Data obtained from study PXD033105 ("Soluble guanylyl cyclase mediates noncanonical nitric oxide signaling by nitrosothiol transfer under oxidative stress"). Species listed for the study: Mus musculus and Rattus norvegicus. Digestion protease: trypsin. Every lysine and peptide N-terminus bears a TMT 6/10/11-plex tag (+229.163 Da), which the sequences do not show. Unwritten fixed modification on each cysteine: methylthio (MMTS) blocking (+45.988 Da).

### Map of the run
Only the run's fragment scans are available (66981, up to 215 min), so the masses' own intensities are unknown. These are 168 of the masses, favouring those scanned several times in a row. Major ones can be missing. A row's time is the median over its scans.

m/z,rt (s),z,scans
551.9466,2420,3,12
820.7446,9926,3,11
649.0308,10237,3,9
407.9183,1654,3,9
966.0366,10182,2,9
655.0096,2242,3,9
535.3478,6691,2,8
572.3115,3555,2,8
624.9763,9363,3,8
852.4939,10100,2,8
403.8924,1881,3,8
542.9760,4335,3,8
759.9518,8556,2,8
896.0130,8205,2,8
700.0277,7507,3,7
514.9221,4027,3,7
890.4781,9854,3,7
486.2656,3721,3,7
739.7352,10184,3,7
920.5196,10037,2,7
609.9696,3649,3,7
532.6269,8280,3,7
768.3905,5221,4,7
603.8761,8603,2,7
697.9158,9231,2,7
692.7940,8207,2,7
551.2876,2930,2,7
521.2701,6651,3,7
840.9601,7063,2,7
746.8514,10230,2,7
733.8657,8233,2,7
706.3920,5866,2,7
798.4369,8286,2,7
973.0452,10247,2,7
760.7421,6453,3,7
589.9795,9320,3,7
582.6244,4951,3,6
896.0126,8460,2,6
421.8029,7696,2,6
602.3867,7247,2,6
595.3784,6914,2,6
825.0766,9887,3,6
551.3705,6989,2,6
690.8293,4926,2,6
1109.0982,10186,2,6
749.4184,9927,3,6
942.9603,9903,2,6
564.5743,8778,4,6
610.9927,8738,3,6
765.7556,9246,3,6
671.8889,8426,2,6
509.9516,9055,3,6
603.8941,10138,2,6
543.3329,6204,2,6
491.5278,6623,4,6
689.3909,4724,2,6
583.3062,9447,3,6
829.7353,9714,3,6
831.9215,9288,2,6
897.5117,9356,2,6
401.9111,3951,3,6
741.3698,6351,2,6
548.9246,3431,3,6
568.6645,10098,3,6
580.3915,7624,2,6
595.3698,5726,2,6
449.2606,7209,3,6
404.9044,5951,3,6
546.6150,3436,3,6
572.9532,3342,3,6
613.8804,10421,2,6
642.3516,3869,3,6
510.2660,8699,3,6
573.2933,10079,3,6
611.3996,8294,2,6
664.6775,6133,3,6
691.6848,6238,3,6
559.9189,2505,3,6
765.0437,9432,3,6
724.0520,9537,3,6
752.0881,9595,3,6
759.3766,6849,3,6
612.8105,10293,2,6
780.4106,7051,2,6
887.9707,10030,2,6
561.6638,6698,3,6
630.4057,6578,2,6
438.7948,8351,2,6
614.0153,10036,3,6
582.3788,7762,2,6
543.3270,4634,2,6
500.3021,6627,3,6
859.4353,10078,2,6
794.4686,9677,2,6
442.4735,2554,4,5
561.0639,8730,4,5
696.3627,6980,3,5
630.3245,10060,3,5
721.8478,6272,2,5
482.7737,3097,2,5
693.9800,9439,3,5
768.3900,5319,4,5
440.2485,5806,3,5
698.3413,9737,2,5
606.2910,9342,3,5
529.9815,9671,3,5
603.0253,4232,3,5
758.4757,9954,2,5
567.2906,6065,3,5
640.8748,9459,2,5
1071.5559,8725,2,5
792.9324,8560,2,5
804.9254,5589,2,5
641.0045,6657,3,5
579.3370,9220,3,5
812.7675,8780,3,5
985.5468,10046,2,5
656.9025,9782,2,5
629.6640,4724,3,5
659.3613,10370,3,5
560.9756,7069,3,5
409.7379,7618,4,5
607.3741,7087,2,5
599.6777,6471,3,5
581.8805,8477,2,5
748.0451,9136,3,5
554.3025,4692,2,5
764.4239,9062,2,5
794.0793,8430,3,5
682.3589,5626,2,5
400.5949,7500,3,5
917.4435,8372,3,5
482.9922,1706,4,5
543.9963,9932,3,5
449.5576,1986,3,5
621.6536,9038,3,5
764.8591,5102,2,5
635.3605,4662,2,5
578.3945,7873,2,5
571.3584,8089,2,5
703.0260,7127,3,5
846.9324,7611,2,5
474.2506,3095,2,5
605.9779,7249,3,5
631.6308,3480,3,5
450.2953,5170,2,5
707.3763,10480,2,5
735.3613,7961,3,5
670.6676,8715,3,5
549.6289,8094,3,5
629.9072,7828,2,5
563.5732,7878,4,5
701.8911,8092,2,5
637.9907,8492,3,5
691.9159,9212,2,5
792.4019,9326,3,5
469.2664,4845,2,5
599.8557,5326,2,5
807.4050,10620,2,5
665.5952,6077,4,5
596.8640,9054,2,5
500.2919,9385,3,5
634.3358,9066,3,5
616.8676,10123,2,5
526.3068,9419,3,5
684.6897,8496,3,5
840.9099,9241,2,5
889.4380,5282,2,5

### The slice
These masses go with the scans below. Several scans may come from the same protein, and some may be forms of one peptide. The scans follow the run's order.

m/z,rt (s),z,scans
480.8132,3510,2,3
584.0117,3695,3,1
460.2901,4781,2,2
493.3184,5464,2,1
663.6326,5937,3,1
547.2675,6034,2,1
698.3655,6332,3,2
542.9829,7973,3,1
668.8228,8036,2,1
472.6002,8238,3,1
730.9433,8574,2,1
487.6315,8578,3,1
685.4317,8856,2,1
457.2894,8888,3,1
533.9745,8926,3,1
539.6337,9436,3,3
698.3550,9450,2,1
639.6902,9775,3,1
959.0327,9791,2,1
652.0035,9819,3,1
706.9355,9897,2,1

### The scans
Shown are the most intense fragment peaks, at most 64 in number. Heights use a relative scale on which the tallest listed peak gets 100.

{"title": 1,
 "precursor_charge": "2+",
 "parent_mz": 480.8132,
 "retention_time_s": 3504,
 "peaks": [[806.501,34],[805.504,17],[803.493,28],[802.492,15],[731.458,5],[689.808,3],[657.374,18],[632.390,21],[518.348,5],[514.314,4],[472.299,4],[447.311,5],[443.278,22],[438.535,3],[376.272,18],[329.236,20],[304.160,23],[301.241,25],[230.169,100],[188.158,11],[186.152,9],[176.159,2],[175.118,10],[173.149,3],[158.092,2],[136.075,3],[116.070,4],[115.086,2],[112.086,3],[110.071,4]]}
Rank 1: unassigned

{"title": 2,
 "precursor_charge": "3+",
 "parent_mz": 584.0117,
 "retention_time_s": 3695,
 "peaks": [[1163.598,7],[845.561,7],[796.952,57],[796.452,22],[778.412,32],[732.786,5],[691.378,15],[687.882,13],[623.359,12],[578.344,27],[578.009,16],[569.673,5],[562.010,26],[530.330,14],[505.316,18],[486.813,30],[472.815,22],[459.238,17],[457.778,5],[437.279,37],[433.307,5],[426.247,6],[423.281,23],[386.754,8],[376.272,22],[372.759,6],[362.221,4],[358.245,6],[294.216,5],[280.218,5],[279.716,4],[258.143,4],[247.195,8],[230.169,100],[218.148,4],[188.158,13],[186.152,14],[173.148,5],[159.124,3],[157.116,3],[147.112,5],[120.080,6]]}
Rank 1: KAGGTVSGEEK
Confidence: confident
Competing matches: none found
From: Acylamino-acid-releasing enzyme (Apeh, P13676, Rattus norvegicus)
Labelled peaks:
230.169: intact tag
258.143: int(GTV)
294.216: b1(2+)
358.245: b3(2+)
376.272: y1
386.754: b4(2+)
437.279: b5(2+)
486.813: b6(2+)
505.316: y2
530.330: b7(2+)
578.009: p-H2O(3+)
578.344: p-H2O(3+) isotope
623.359: b9(2+)
687.882: b10(2+)
691.378: y4
778.412: y5
1163.598: y10

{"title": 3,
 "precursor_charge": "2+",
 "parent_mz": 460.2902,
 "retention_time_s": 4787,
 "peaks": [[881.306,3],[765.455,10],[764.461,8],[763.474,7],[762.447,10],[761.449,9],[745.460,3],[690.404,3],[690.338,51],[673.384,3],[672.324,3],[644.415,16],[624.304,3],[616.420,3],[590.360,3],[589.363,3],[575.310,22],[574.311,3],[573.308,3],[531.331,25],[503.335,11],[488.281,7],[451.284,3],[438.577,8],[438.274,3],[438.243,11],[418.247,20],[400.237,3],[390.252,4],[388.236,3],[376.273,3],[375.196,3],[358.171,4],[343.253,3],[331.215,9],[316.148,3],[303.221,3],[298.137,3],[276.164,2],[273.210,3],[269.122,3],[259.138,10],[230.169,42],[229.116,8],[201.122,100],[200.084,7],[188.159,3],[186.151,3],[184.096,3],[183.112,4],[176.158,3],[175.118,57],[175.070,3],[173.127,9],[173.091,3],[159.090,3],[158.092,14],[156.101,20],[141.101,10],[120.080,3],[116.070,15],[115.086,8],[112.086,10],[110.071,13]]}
Rank 1: unassigned

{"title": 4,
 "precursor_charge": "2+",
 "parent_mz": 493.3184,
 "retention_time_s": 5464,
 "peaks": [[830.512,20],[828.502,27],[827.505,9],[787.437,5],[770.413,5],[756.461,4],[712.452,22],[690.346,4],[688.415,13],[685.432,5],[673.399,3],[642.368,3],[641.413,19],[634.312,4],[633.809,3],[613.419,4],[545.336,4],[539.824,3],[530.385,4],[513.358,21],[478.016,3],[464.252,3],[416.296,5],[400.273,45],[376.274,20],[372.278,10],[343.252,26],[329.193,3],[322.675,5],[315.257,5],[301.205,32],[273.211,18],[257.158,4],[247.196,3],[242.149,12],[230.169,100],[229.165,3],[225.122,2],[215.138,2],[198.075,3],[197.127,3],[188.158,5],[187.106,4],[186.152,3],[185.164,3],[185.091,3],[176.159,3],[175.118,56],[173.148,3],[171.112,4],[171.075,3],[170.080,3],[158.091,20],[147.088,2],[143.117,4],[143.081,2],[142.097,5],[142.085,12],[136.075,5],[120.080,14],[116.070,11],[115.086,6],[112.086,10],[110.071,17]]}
Rank 1: AVLQAVR
Confidence: probable
Competing matches: none found
From: BLOC-2 complex member HPS6 (Hps6, Q7M733, Rattus norvegicus)
Labelled peaks:
112.086: Imm-R-NH3
158.091: y1-NH3
175.118: y1
230.169: intact tag
257.158: y2-NH3
273.211: a1
301.205: b1
372.278: a2
400.273: b2
513.358: b3
613.419: a4
641.413: b4
685.432: y6
712.452: b5

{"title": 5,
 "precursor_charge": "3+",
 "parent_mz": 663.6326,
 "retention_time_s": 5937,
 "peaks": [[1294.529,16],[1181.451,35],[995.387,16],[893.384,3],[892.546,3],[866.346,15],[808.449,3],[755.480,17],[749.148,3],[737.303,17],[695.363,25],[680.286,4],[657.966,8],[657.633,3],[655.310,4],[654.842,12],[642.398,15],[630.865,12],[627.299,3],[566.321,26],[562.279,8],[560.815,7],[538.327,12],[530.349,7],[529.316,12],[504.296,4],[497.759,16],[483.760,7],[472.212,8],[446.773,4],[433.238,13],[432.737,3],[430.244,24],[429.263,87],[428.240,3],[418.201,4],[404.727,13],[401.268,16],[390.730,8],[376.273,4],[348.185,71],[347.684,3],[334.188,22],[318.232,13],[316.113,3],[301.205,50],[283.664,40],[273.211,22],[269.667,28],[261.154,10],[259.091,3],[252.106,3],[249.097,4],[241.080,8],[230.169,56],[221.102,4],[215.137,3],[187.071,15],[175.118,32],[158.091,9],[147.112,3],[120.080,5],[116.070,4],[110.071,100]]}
Rank 1: AQHEIGEEEGCLQDR
Confidence: confident
Competing matches: none found
From: Ankyrin repeat and LEM domain-containing protein 2 (Ankle2, Q7TP65, Rattus norvegicus)
Labelled peaks:
110.071: Imm-H
158.091: y1-NH3
175.118: y1
187.071: int(GE)
230.169: intact tag
241.080: int(EE-H2O)
259.091: int(EE)
273.211: a1
283.664: b3(2+)
301.205: b1
316.113: int(GEE)
348.185: b4(2+)
401.268: a2
404.727: b5(2+)
418.201: y3
429.263: b2
433.238: b6(2+)
497.759: b7(2+)
538.327: a3
562.279: b8(2+)
566.321: b3
655.310: b10(2+)
657.633: p-H2O(3+)
680.286: y5
695.363: b4
737.303: y6
808.449: b5
866.346: y7
995.387: y8
1181.451: y10
1294.529: y11

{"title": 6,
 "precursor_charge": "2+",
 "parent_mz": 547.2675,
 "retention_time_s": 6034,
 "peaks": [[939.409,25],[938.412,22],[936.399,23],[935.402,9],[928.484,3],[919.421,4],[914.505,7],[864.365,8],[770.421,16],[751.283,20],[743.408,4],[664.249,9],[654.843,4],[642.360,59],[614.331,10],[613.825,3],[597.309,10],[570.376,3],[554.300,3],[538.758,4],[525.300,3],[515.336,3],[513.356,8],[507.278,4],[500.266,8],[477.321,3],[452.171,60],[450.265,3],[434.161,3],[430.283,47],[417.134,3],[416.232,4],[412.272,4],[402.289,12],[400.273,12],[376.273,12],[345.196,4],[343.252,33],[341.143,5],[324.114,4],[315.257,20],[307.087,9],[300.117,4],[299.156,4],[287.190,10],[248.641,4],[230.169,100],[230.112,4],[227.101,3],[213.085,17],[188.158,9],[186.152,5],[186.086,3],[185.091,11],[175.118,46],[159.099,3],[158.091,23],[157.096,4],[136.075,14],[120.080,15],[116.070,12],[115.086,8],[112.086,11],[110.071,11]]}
Rank 1: LSPDQCR
Confidence: confident
Competing matches: none found
From: Acylamino-acid-releasing enzyme (Apeh, P13676, Rattus norvegicus)
Labelled peaks:
112.086: Imm-R-NH3
157.096: int(SP-CO)
158.091: y1-NH3
175.118: y1
185.091: int(SP)
213.085: int(PD)
230.169: intact tag
300.117: int(SPD)
307.087: y2-NH3
315.257: a1
324.114: y2
341.143: int(PDQ)
343.252: b1
402.289: a2
412.272: b2-H2O
430.283: b2
434.161: y3-H2O
452.171: y3
538.758: p-NH3(2+)
642.360: b4
664.249: y5
751.283: y6
770.421: b5
919.421: b6

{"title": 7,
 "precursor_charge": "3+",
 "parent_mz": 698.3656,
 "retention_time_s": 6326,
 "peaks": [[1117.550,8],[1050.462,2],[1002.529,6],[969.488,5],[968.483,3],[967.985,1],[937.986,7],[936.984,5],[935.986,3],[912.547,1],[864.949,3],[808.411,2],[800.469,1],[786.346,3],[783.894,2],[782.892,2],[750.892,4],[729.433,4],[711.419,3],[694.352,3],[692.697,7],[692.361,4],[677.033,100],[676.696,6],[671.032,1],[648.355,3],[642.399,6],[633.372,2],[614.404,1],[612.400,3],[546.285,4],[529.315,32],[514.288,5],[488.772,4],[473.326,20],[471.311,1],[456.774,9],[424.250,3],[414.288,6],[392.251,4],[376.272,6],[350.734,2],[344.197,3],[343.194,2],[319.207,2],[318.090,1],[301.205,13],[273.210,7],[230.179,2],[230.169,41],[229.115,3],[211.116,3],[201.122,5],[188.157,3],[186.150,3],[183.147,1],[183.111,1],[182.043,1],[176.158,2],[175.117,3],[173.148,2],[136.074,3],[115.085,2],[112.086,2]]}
Rank 1: ALDISASDDEM(ox)ARPK
Confidence: confident
Competing matches: none found
From: Acylamino-acid-releasing enzyme (Apeh, P13676, Rattus norvegicus)
Labelled peaks:
112.086: Imm-R-NH3
230.169: intact tag
273.210: a1
301.205: b1
318.090: int(SDD)
350.734: y4(2+)
376.272: y1
392.251: y5-CH4SO(2+)
414.288: b2
424.250: y5(2+)
456.774: y6-CH4SO(2+)
473.326: y2
488.772: y6(2+)
514.288: y7-CH4SO(2+)
529.315: b3
546.285: y7(2+)
612.400: y3-NH3
614.404: a4
642.399: b4
677.033: p-CH4SO(3+)
692.361: p-H2O(3+)
692.697: p-NH3(3+)
711.419: b5-H2O
729.433: b5
750.892: y12-CH4SO(2+)
782.892: y12(2+)
800.469: b6
912.547: y6-CH4SO
1002.529: b8
1117.550: b9

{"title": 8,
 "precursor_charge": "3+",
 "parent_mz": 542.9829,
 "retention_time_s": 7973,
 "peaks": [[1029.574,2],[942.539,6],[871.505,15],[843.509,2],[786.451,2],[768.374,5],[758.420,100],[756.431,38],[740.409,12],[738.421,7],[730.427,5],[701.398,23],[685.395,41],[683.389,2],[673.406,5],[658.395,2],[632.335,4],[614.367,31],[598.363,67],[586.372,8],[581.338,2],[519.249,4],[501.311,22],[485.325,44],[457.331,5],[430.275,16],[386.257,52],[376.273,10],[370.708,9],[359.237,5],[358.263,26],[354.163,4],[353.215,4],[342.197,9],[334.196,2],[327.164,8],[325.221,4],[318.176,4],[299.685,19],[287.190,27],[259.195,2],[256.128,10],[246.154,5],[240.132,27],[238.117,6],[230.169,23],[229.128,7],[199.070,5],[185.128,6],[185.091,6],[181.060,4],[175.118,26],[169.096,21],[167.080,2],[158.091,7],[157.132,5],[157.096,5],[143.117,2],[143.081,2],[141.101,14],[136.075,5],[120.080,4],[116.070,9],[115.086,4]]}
Rank 1: GVVESGLASPAAIAR
Confidence: confident
Competing matches: none found
From: Ankyrin repeat and LEM domain-containing protein 2 (Ankle2, Q7TP65, Rattus norvegicus)
Labelled peaks:
115.086: int(AA-CO)
141.101: int(PA-CO)
143.081: int(AA)
157.096: int(SP-CO)
157.132: int(LA-CO)
158.091: y1-NH3
167.080: int(SP-H2O)
169.096: int(PA)
175.118: y1
185.091: int(SP)
185.128: int(LA)
229.128: y2-NH3
230.169: intact tag
238.117: int(ASP-H2O)
240.132: int(PAA)
246.154: y2
256.128: int(ASP)
259.195: a1
287.190: b1
299.685: y6(2+)
327.164: int(ASPA)
334.196: y7-H2O(2+)
353.215: int(PAAI)
358.263: a2
359.237: y3
386.257: b2
430.275: y4
457.331: a3
485.325: b3
501.311: y5
581.338: y6-NH3
586.372: a4
598.363: y6
614.367: b4
673.406: a5
683.389: b5-H2O
685.395: y7
701.398: b5
730.427: a6
738.421: y8-H2O
740.409: b6-H2O
756.431: y8
758.420: b6
843.509: a7
871.505: b7
942.539: b8
1029.574: b9

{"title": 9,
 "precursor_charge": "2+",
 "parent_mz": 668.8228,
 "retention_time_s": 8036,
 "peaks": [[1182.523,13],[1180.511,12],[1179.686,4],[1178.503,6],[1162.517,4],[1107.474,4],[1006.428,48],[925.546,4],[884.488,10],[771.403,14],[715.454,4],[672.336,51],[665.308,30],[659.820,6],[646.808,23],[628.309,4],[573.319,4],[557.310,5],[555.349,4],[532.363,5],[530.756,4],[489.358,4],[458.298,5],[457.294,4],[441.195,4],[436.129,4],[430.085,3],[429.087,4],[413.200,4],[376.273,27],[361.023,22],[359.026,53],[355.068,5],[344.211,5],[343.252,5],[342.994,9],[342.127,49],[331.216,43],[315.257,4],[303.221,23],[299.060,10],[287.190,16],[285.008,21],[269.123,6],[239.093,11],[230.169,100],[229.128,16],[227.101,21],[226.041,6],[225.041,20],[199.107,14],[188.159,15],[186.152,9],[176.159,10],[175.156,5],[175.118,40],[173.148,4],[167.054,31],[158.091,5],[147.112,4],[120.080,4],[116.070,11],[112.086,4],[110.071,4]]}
Rank 1: TPEDVICER
Confidence: confident
Competing matches: none found
From: Ankyrin repeat and LEM domain-containing protein 2 (Ankle2, Q7TP65, Rattus norvegicus)
Labelled peaks:
112.086: Imm-R-NH3
158.091: y1-NH3
175.118: y1
230.169: intact tag
303.221: a1
331.216: b1
342.127: int(PED)
436.129: y3-NH3
441.195: int(PEDV)
557.310: b3
659.820: p-H2O(2+)
665.308: y5
672.336: b4
771.403: b5
884.488: b6
1006.428: y8
1162.517: b8

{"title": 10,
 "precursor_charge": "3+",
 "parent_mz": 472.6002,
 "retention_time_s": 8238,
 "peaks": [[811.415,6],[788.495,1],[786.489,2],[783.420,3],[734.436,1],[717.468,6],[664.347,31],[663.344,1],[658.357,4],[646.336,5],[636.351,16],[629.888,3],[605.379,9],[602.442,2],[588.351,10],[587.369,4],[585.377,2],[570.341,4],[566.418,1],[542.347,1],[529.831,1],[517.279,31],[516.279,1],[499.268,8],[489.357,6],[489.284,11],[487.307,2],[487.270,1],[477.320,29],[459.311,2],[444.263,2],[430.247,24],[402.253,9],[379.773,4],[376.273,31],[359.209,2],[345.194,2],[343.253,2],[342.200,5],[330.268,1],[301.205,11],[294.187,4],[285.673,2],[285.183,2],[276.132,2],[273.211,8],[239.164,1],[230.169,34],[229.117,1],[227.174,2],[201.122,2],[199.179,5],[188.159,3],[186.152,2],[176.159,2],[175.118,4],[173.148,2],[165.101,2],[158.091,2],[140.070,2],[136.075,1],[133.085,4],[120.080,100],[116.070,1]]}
Rank 1: AESFFQTK
Confidence: confident
Competing matches: none found
From: Acylamino-acid-releasing enzyme (Apeh, P13676, Rattus norvegicus)
Labelled peaks:
120.080: Imm-F
230.169: intact tag
239.164: y2(2+)
273.211: a1
276.132: int(FQ)
294.187: y3-H2O(2+)
301.205: b1
376.273: y1
402.253: a2
430.247: b2
459.311: y2-H2O
477.320: y2
489.284: a3
499.268: b3-H2O
517.279: b3
587.369: y3-H2O
588.351: y3-NH3
605.379: y3
636.351: a4
646.336: b4-H2O
664.347: b4
734.436: y4-H2O
783.420: a5
811.415: b5

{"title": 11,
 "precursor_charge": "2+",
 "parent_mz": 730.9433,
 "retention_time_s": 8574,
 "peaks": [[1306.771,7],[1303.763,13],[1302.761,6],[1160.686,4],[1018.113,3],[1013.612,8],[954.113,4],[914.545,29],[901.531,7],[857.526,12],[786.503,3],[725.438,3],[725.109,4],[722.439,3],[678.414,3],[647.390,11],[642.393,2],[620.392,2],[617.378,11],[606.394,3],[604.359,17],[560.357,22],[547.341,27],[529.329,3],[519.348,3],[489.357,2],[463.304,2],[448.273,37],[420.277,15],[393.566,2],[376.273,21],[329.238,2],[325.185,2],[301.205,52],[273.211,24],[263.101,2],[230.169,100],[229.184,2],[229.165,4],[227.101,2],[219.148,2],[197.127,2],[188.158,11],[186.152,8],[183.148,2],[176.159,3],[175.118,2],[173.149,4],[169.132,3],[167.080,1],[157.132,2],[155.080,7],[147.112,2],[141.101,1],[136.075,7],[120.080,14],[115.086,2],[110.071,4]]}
Rank 1: AFVGPLSPSK
Confidence: confident
Competing matches: none found
From: Ankyrin repeat and LEM domain-containing protein 2 (Ankle2, Q7TP65, Rattus norvegicus)
Labelled peaks:
120.080: Imm-F
155.080: int(GP)
230.169: intact tag
273.211: a1
301.205: b1
376.273: y1
420.277: a2
448.273: b2
463.304: y2
519.348: a3
529.329: b3-H2O
547.341: b3
560.357: y3
604.359: b4
647.390: y4
857.526: y6
901.531: b7
914.545: y7
1013.612: y8
1160.686: y9

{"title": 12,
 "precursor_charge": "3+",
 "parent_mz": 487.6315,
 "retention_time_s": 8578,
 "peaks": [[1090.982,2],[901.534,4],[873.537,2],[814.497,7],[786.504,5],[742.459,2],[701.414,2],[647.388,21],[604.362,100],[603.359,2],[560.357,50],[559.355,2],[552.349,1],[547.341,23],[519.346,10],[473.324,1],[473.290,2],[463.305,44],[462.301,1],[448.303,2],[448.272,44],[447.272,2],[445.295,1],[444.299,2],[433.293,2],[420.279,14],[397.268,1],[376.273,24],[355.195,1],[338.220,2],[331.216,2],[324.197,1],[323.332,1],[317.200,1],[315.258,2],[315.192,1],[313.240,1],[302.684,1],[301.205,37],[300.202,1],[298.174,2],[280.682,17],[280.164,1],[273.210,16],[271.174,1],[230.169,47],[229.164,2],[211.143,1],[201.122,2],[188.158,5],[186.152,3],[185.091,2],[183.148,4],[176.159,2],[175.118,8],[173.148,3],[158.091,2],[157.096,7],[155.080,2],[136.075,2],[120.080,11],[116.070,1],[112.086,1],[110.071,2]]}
Same neutral mass as scan 11, in a different charge state and at about the same time. Shared peaks include scan 11's b2, b3, b4, b7, y1, y2, y3 and y4.
Rank 1: AFVGPLSPSK
Confidence: confident
Competing matches: none found
From: Ankyrin repeat and LEM domain-containing protein 2 (Ankle2, Q7TP65, Rattus norvegicus)
Labelled peaks:
120.080: Imm-F
155.080: int(GP)
157.096: int(VG)
183.148: int(PL-CO)
185.091: int(SP)
201.122: int(LS)
211.143: int(PL)
230.169: intact tag
273.210: a1
280.164: int(PLS-H2O)
280.682: y3(2+)
298.174: int(PLS)
301.205: b1
315.192: y4-H2O(2+)
324.197: y4(2+)
355.195: int(GPLS)
376.273: y1
420.279: a2
445.295: y2-H2O
448.272: b2
463.305: y2
519.346: a3
547.341: b3
560.357: y3
604.362: b4
647.388: y4
701.414: b5
742.459: y5-H2O
786.504: a6
814.497: b6
873.537: a7
901.534: b7

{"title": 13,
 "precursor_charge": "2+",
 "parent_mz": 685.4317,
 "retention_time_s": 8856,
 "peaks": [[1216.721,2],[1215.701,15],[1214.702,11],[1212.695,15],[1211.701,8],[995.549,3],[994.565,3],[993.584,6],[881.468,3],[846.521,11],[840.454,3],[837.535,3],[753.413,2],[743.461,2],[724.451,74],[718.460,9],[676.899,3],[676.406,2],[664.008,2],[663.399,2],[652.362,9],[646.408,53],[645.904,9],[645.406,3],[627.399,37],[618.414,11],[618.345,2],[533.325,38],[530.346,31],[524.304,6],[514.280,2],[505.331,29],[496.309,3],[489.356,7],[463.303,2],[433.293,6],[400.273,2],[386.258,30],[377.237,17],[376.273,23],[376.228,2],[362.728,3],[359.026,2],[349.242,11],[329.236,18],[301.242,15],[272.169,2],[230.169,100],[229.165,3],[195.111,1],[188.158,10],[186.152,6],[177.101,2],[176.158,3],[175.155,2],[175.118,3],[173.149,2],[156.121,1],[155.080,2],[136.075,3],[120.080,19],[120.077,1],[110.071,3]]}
Rank 1: VGFLPPPGK
Confidence: confident
Competing matches: none found
From: Acylamino-acid-releasing enzyme (Apeh, P13676, Rattus norvegicus)
Labelled peaks:
120.080: Imm-F
155.080: int(PG)
195.111: int(PP)
230.169: intact tag
301.242: a1
329.236: b1
362.728: y5(2+)
376.273: y1
386.258: b2
433.293: y2
505.331: a3
530.346: y3
533.325: b3
618.414: a4
627.399: y4
646.408: b4
724.451: y5
743.461: b5
837.535: y6
Apparently also in the isolation window: FFQTQIK/2 at m/z 685.41, with y2 489.356, b2 524.304, b3 652.362, y4 718.460, b4 753.413, y5 846.521, b5 881.468, y6 993.584

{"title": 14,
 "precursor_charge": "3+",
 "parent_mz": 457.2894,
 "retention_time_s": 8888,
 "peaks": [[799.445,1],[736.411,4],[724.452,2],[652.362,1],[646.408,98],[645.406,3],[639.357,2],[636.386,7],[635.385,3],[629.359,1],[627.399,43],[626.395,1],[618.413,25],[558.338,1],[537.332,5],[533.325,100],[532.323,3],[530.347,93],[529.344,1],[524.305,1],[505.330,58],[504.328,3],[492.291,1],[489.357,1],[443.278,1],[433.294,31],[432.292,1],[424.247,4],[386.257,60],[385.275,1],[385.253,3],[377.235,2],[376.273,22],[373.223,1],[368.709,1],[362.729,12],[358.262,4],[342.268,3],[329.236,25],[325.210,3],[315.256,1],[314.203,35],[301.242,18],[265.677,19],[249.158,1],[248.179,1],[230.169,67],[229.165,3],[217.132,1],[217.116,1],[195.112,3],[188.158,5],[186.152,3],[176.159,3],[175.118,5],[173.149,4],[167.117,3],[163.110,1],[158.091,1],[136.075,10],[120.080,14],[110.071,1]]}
The same neutral mass as scan 13, in a different charge state. Shared peaks include scan 13's b3, b4, y1, y2, y3, y4, y5 and y5(2+).
Rank 1: VGFLPPPGK
Confidence: confident
Competing matches: none found
From: Acylamino-acid-releasing enzyme (Apeh, P13676, Rattus norvegicus)
Labelled peaks:
120.080: Imm-F
167.117: int(PP-CO)
195.112: int(PP)
230.169: intact tag
265.677: y3(2+)
301.242: a1
314.203: y4(2+)
329.236: b1
358.262: a2
362.729: y5(2+)
376.273: y1
386.257: b2
433.294: y2
505.330: a3
530.347: y3
533.325: b3
618.413: a4
627.399: y4
646.408: b4
724.452: y5

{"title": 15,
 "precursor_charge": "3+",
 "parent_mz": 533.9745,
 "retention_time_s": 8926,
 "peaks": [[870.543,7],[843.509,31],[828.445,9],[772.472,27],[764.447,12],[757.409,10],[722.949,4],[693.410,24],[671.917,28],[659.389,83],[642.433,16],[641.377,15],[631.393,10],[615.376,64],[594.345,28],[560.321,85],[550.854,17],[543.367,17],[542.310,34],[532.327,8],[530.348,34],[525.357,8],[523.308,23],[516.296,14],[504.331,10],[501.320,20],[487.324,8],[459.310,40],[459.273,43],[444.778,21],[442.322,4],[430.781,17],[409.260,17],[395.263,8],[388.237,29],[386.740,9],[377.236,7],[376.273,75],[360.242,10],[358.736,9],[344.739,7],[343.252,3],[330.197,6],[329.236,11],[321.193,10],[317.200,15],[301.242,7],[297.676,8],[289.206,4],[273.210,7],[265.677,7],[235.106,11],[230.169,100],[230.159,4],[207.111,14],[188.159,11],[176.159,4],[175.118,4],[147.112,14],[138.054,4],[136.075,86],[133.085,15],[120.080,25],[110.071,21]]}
Rank 1: SAATVLAYAM(ox)K
Confidence: confident
Competing matches: none found
From: Protein phosphatase Slingshot homolog 3 (Ssh3, Q5XIS1, Rattus norvegicus)
Labelled peaks:
136.075: Imm-Y
207.111: int(AY-CO)
230.169: intact tag
235.106: int(AY)
265.677: y3-CH4SO(2+)
289.206: a1
297.676: y3(2+)
317.200: b1
360.242: a2
376.273: y1
388.237: b2
459.273: b3
459.310: y2-CH4SO
523.308: y2
530.348: y3-CH4SO
532.327: a4
542.310: b4-H2O
560.321: b4
594.345: y3
631.393: a5
641.377: b5-H2O
659.389: b5
693.410: y4-CH4SO
757.409: y4
764.447: y5-CH4SO
772.472: b6
828.445: y5
843.509: b7

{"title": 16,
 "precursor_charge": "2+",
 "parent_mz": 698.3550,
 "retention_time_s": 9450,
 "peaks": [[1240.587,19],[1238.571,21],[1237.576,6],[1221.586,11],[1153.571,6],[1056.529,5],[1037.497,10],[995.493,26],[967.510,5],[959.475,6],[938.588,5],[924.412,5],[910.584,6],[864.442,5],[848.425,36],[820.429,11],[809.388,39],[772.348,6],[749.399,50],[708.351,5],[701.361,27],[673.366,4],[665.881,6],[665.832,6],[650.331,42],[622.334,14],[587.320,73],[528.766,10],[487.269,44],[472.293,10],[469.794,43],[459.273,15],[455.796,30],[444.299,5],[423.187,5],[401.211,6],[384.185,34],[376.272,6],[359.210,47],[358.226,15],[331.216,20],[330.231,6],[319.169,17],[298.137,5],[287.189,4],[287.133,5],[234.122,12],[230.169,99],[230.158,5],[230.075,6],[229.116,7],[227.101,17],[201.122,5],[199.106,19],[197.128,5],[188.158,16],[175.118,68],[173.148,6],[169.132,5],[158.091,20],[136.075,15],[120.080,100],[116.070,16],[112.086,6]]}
Rank 1: EIDNFFPER
Confidence: confident
Competing matches: none found
From: Protein phosphatase Slingshot homolog 3 (Ssh3, Q5XIS1, Rattus norvegicus)
Labelled peaks:
112.086: Imm-R-NH3
120.080: Imm-F
158.091: y1-NH3
175.118: y1
199.106: int(PE-CO)
201.122: int(ID-CO)
227.101: int(PE)
229.116: int(ID)
230.075: int(DN)
230.169: intact tag
287.133: y2-NH3
331.216: a1
359.210: b1
384.185: y3-NH3
401.211: y3
444.299: a2
472.293: b2
587.320: b3
673.366: a4
701.361: b4
809.388: y6
820.429: a5
848.425: b5
924.412: y7
995.493: b6
1037.497: y8
1221.586: b8

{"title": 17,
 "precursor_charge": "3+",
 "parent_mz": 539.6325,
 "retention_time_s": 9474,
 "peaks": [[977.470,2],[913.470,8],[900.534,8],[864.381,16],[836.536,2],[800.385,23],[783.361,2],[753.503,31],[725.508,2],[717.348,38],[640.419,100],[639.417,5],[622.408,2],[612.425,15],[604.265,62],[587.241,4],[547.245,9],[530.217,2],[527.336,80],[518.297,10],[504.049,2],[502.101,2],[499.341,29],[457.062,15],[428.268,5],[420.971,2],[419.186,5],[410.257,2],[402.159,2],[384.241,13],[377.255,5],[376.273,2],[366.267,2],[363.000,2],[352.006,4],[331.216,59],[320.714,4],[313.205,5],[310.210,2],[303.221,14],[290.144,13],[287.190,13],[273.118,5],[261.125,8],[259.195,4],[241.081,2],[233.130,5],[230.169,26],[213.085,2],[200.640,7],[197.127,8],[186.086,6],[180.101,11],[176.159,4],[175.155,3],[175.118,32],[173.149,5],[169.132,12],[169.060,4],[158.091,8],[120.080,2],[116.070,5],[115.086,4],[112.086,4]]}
Rank 1: TPVLLM(ox)LGQEDR
Confidence: confident
Competing matches: none found
From: Acylamino-acid-releasing enzyme (Apeh, P13676, Rattus norvegicus)
Labelled peaks:
112.086: Imm-R-NH3
158.091: y1-NH3
169.132: int(PV-CO)
175.118: y1
186.086: int(GQ)
197.127: int(PV)
230.169: intact tag
233.130: int(LM(ox)-CO)
261.125: int(LM(ox))
273.118: y2-NH3
290.144: y2
303.221: a1
310.210: int(PVL)
331.216: b1
402.159: y3-NH3
410.257: b2-H2O
419.186: y3
428.268: b2
499.341: a3
518.297: p-CH4SO(3+)
527.336: b3
530.217: y4-NH3
547.245: y4
587.241: y5-NH3
604.265: y5
612.425: a4
622.408: b4-H2O
640.419: b4
717.348: y6
725.508: a5
753.503: b5
800.385: y7-CH4SO
836.536: b6-CH4SO
864.381: y7
900.534: b6
913.470: y8-CH4SO
977.470: y8

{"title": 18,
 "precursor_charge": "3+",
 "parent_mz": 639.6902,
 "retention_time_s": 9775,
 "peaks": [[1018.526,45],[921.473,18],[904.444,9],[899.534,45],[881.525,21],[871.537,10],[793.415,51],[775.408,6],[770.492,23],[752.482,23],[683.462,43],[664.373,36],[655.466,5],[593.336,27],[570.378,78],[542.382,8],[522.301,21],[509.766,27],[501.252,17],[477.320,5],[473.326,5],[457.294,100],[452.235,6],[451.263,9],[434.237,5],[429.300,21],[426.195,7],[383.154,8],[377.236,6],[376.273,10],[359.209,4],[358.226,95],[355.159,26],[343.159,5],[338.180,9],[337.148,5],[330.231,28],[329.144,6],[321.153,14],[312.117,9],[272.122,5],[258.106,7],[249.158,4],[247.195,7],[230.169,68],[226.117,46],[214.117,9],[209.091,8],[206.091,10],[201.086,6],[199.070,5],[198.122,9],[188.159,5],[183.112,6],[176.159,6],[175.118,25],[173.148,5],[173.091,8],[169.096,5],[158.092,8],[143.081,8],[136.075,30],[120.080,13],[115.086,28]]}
Rank 1: QVLLSEPQEAAALYR
Confidence: confident
Competing matches: none found
From: Acylamino-acid-releasing enzyme (Apeh, P13676, Rattus norvegicus)
Labelled peaks:
115.086: int(AA-CO)
136.075: Imm-Y
143.081: int(AA)
158.092: y1-NH3
173.091: int(EA-CO)
175.118: y1
198.122: int(PQ-CO)
201.086: int(EA)
214.117: int(AAA)
226.117: int(PQ)
230.169: intact tag
258.106: int(QE)
272.122: int(EAA)
321.153: y2-NH3
329.144: int(QEA)
330.231: a1
337.148: int(EPQ-H2O)
338.180: y2
343.159: int(EAAA)
355.159: int(EPQ)
358.226: b1
426.195: int(PQEA)
429.300: a2
434.237: y3-NH3
451.263: y3
452.235: y8-H2O(2+)
457.294: b2
501.252: y9-NH3(2+)
509.766: y9(2+)
522.301: y4
542.382: a3
570.378: b3
593.336: y5
655.466: a4
664.373: y6
683.462: b4
752.482: b5-H2O
770.492: b5
775.408: y7-H2O
793.415: y7
871.537: a6
881.525: b6-H2O
899.534: b6
904.444: y8-NH3
921.473: y8
1018.526: y9

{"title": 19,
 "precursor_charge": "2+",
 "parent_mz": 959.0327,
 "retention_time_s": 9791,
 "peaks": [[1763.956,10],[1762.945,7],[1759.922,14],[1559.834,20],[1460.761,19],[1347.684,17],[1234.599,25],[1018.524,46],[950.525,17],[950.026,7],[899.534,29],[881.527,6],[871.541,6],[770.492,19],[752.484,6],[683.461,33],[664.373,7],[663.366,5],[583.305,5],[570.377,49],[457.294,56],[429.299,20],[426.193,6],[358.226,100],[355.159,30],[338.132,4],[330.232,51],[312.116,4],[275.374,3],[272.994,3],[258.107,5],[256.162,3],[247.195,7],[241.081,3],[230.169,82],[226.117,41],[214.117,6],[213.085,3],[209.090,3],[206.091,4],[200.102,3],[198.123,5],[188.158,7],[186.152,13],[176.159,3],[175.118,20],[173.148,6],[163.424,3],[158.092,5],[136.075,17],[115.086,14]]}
The same neutral mass as scan 18, at another charge and at about the same time. The peaks in common include that scan's b2, b3, b4, b5, b6, y1, y6 and y9.
Rank 1: QVLLSEPQEAAALYR
Confidence: confident
Competing matches: none found
From: Acylamino-acid-releasing enzyme (Apeh, P13676, Rattus norvegicus)
Labelled peaks:
136.075: Imm-Y
158.092: y1-NH3
175.118: y1
198.123: int(PQ-CO)
214.117: int(AAA)
226.117: int(PQ)
230.169: intact tag
256.162: int(AAL)
258.107: int(QE)
330.232: a1
355.159: int(EPQ)
358.226: b1
426.193: int(PQEA)
429.299: a2
457.294: b2
570.377: b3
664.373: y6
683.461: b4
752.484: b5-H2O
770.492: b5
871.541: a6
881.527: b6-H2O
899.534: b6
950.026: p-H2O(2+)
950.525: p-NH3(2+)
1018.524: y9
1234.599: y11
1347.684: y12
1460.761: y13
1559.834: y14

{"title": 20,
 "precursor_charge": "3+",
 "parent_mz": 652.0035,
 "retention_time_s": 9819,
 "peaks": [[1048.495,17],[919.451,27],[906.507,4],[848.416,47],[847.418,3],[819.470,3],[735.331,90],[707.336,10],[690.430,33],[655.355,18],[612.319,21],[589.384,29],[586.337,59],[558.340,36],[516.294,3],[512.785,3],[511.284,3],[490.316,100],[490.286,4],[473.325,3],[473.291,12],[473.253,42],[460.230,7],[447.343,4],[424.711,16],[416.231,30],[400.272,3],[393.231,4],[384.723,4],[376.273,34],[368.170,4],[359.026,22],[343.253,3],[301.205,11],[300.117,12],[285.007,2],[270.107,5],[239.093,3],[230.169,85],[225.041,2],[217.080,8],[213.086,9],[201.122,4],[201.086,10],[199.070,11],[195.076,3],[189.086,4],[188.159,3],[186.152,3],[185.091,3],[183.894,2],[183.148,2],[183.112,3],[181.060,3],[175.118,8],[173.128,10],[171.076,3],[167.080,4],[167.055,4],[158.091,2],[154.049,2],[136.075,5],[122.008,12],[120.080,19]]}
Rank 1: ADGLCLAESETVNK
Confidence: confident
Competing matches: none found
From: Ankyrin repeat and LEM domain-containing protein 2 (Ankle2, Q7TP65, Rattus norvegicus)
Labelled peaks:
173.128: int(TV-CO)
183.112: int(TV-H2O)
189.086: int(ES-CO)
199.070: int(ES-H2O)
201.086: int(AE)
201.122: int(TV)
217.080: int(ES)
230.169: intact tag
301.205: b1
376.273: y1
416.231: b2
473.253: b3
473.291: y2-NH3
490.316: y2
558.340: a4
586.337: b4
589.384: y3
690.430: y4
707.336: a5
735.331: b5
819.470: y5
848.416: b6
906.507: y6
919.451: b7
1048.495: b8

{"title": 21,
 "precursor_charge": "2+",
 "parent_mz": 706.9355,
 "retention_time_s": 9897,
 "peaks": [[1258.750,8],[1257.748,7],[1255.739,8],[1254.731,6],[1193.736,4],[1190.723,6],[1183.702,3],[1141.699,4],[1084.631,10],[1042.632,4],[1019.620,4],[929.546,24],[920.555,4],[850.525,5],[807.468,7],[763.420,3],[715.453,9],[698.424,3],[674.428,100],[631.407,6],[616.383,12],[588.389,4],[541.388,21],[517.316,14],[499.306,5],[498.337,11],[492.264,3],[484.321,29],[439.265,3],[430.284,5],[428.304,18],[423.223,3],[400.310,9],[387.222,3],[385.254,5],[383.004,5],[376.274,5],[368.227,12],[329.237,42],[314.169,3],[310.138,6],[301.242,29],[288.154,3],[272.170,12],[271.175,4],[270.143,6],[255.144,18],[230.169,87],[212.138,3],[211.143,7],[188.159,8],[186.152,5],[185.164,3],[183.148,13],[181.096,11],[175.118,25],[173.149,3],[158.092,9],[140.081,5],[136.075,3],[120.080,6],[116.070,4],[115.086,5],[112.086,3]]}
Rank 1: VTSVVVDIVPR
Confidence: confident
Competing matches: none found
From: Acylamino-acid-releasing enzyme (Apeh, P13676, Rattus norvegicus)
Labelled peaks:
112.086: Imm-R-NH3
158.092: y1-NH3
175.118: y1
230.169: intact tag
255.144: y2-NH3
270.143: int(TSV-H2O)
272.170: y2
288.154: int(TSV)
301.242: a1
314.169: int(VVD)
329.237: b1
387.222: int(TSVV)
430.284: b2
484.321: y4
499.306: b3-H2O
517.316: b3
588.389: a4
616.383: b4
715.453: b5
929.546: b7
1042.632: b8
1084.631: y10
1141.699: b9

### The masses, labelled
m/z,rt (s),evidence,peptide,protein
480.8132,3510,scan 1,unknown,-
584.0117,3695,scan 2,KAGGTVSGEEK,Apeh
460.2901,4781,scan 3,unknown,-
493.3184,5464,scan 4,AVLQAVR,Hps6
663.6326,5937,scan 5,AQHEIGEEEGCLQDR,Ankle2
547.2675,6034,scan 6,LSPDQCR,Apeh
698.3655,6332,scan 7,ALDISASDDEM(ox)ARPK,Apeh
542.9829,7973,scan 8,GVVESGLASPAAIAR,Ankle2
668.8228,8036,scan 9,TPEDVICER,Ankle2
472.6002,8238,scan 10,AESFFQTK,Apeh
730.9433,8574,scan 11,AFVGPLSPSK,Ankle2
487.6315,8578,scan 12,AFVGPLSPSK,Ankle2
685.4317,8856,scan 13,VGFLPPPGK,Apeh
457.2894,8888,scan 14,VGFLPPPGK,Apeh
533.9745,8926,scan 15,SAATVLAYAM(ox)K,Ssh3
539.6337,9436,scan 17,TPVLLM(ox)LGQEDR,Apeh
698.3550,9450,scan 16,EIDNFFPER,Ssh3
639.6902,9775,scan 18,QVLLSEPQEAAALYR,Apeh
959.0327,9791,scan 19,QVLLSEPQEAAALYR,Apeh
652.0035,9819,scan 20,ADGLCLAESETVNK,Ankle2
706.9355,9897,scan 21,VTSVVVDIVPR,Apeh

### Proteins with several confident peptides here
- Scans 2, 6, 7, 10, 13, 14, 17, 18, 19 and 21: 8 peptides of Acylamino-acid-releasing enzyme (Apeh, P13676, Rattus norvegicus). These scans cover residues 4-18, 108-118, 173-195, 307-313, 340-350, 435-443 and 665-676 of its 732 residues.
- Scans 5, 8, 9, 11, 12 and 20: 5 peptides of Ankyrin repeat and LEM domain-containing protein 2 (Ankle2, Q7TP65, Rattus norvegicus). These scans cover residues 291-304, 457-465, 530-539, 620-634 and 781-795 of its 964 residues.
- Scans 15 and 16: 2 peptides of Protein phosphatase Slingshot homolog 3 (Ssh3, Q5XIS1, Rattus norvegicus). These scans cover residues 361-369 and 417-427 of its 652 residues.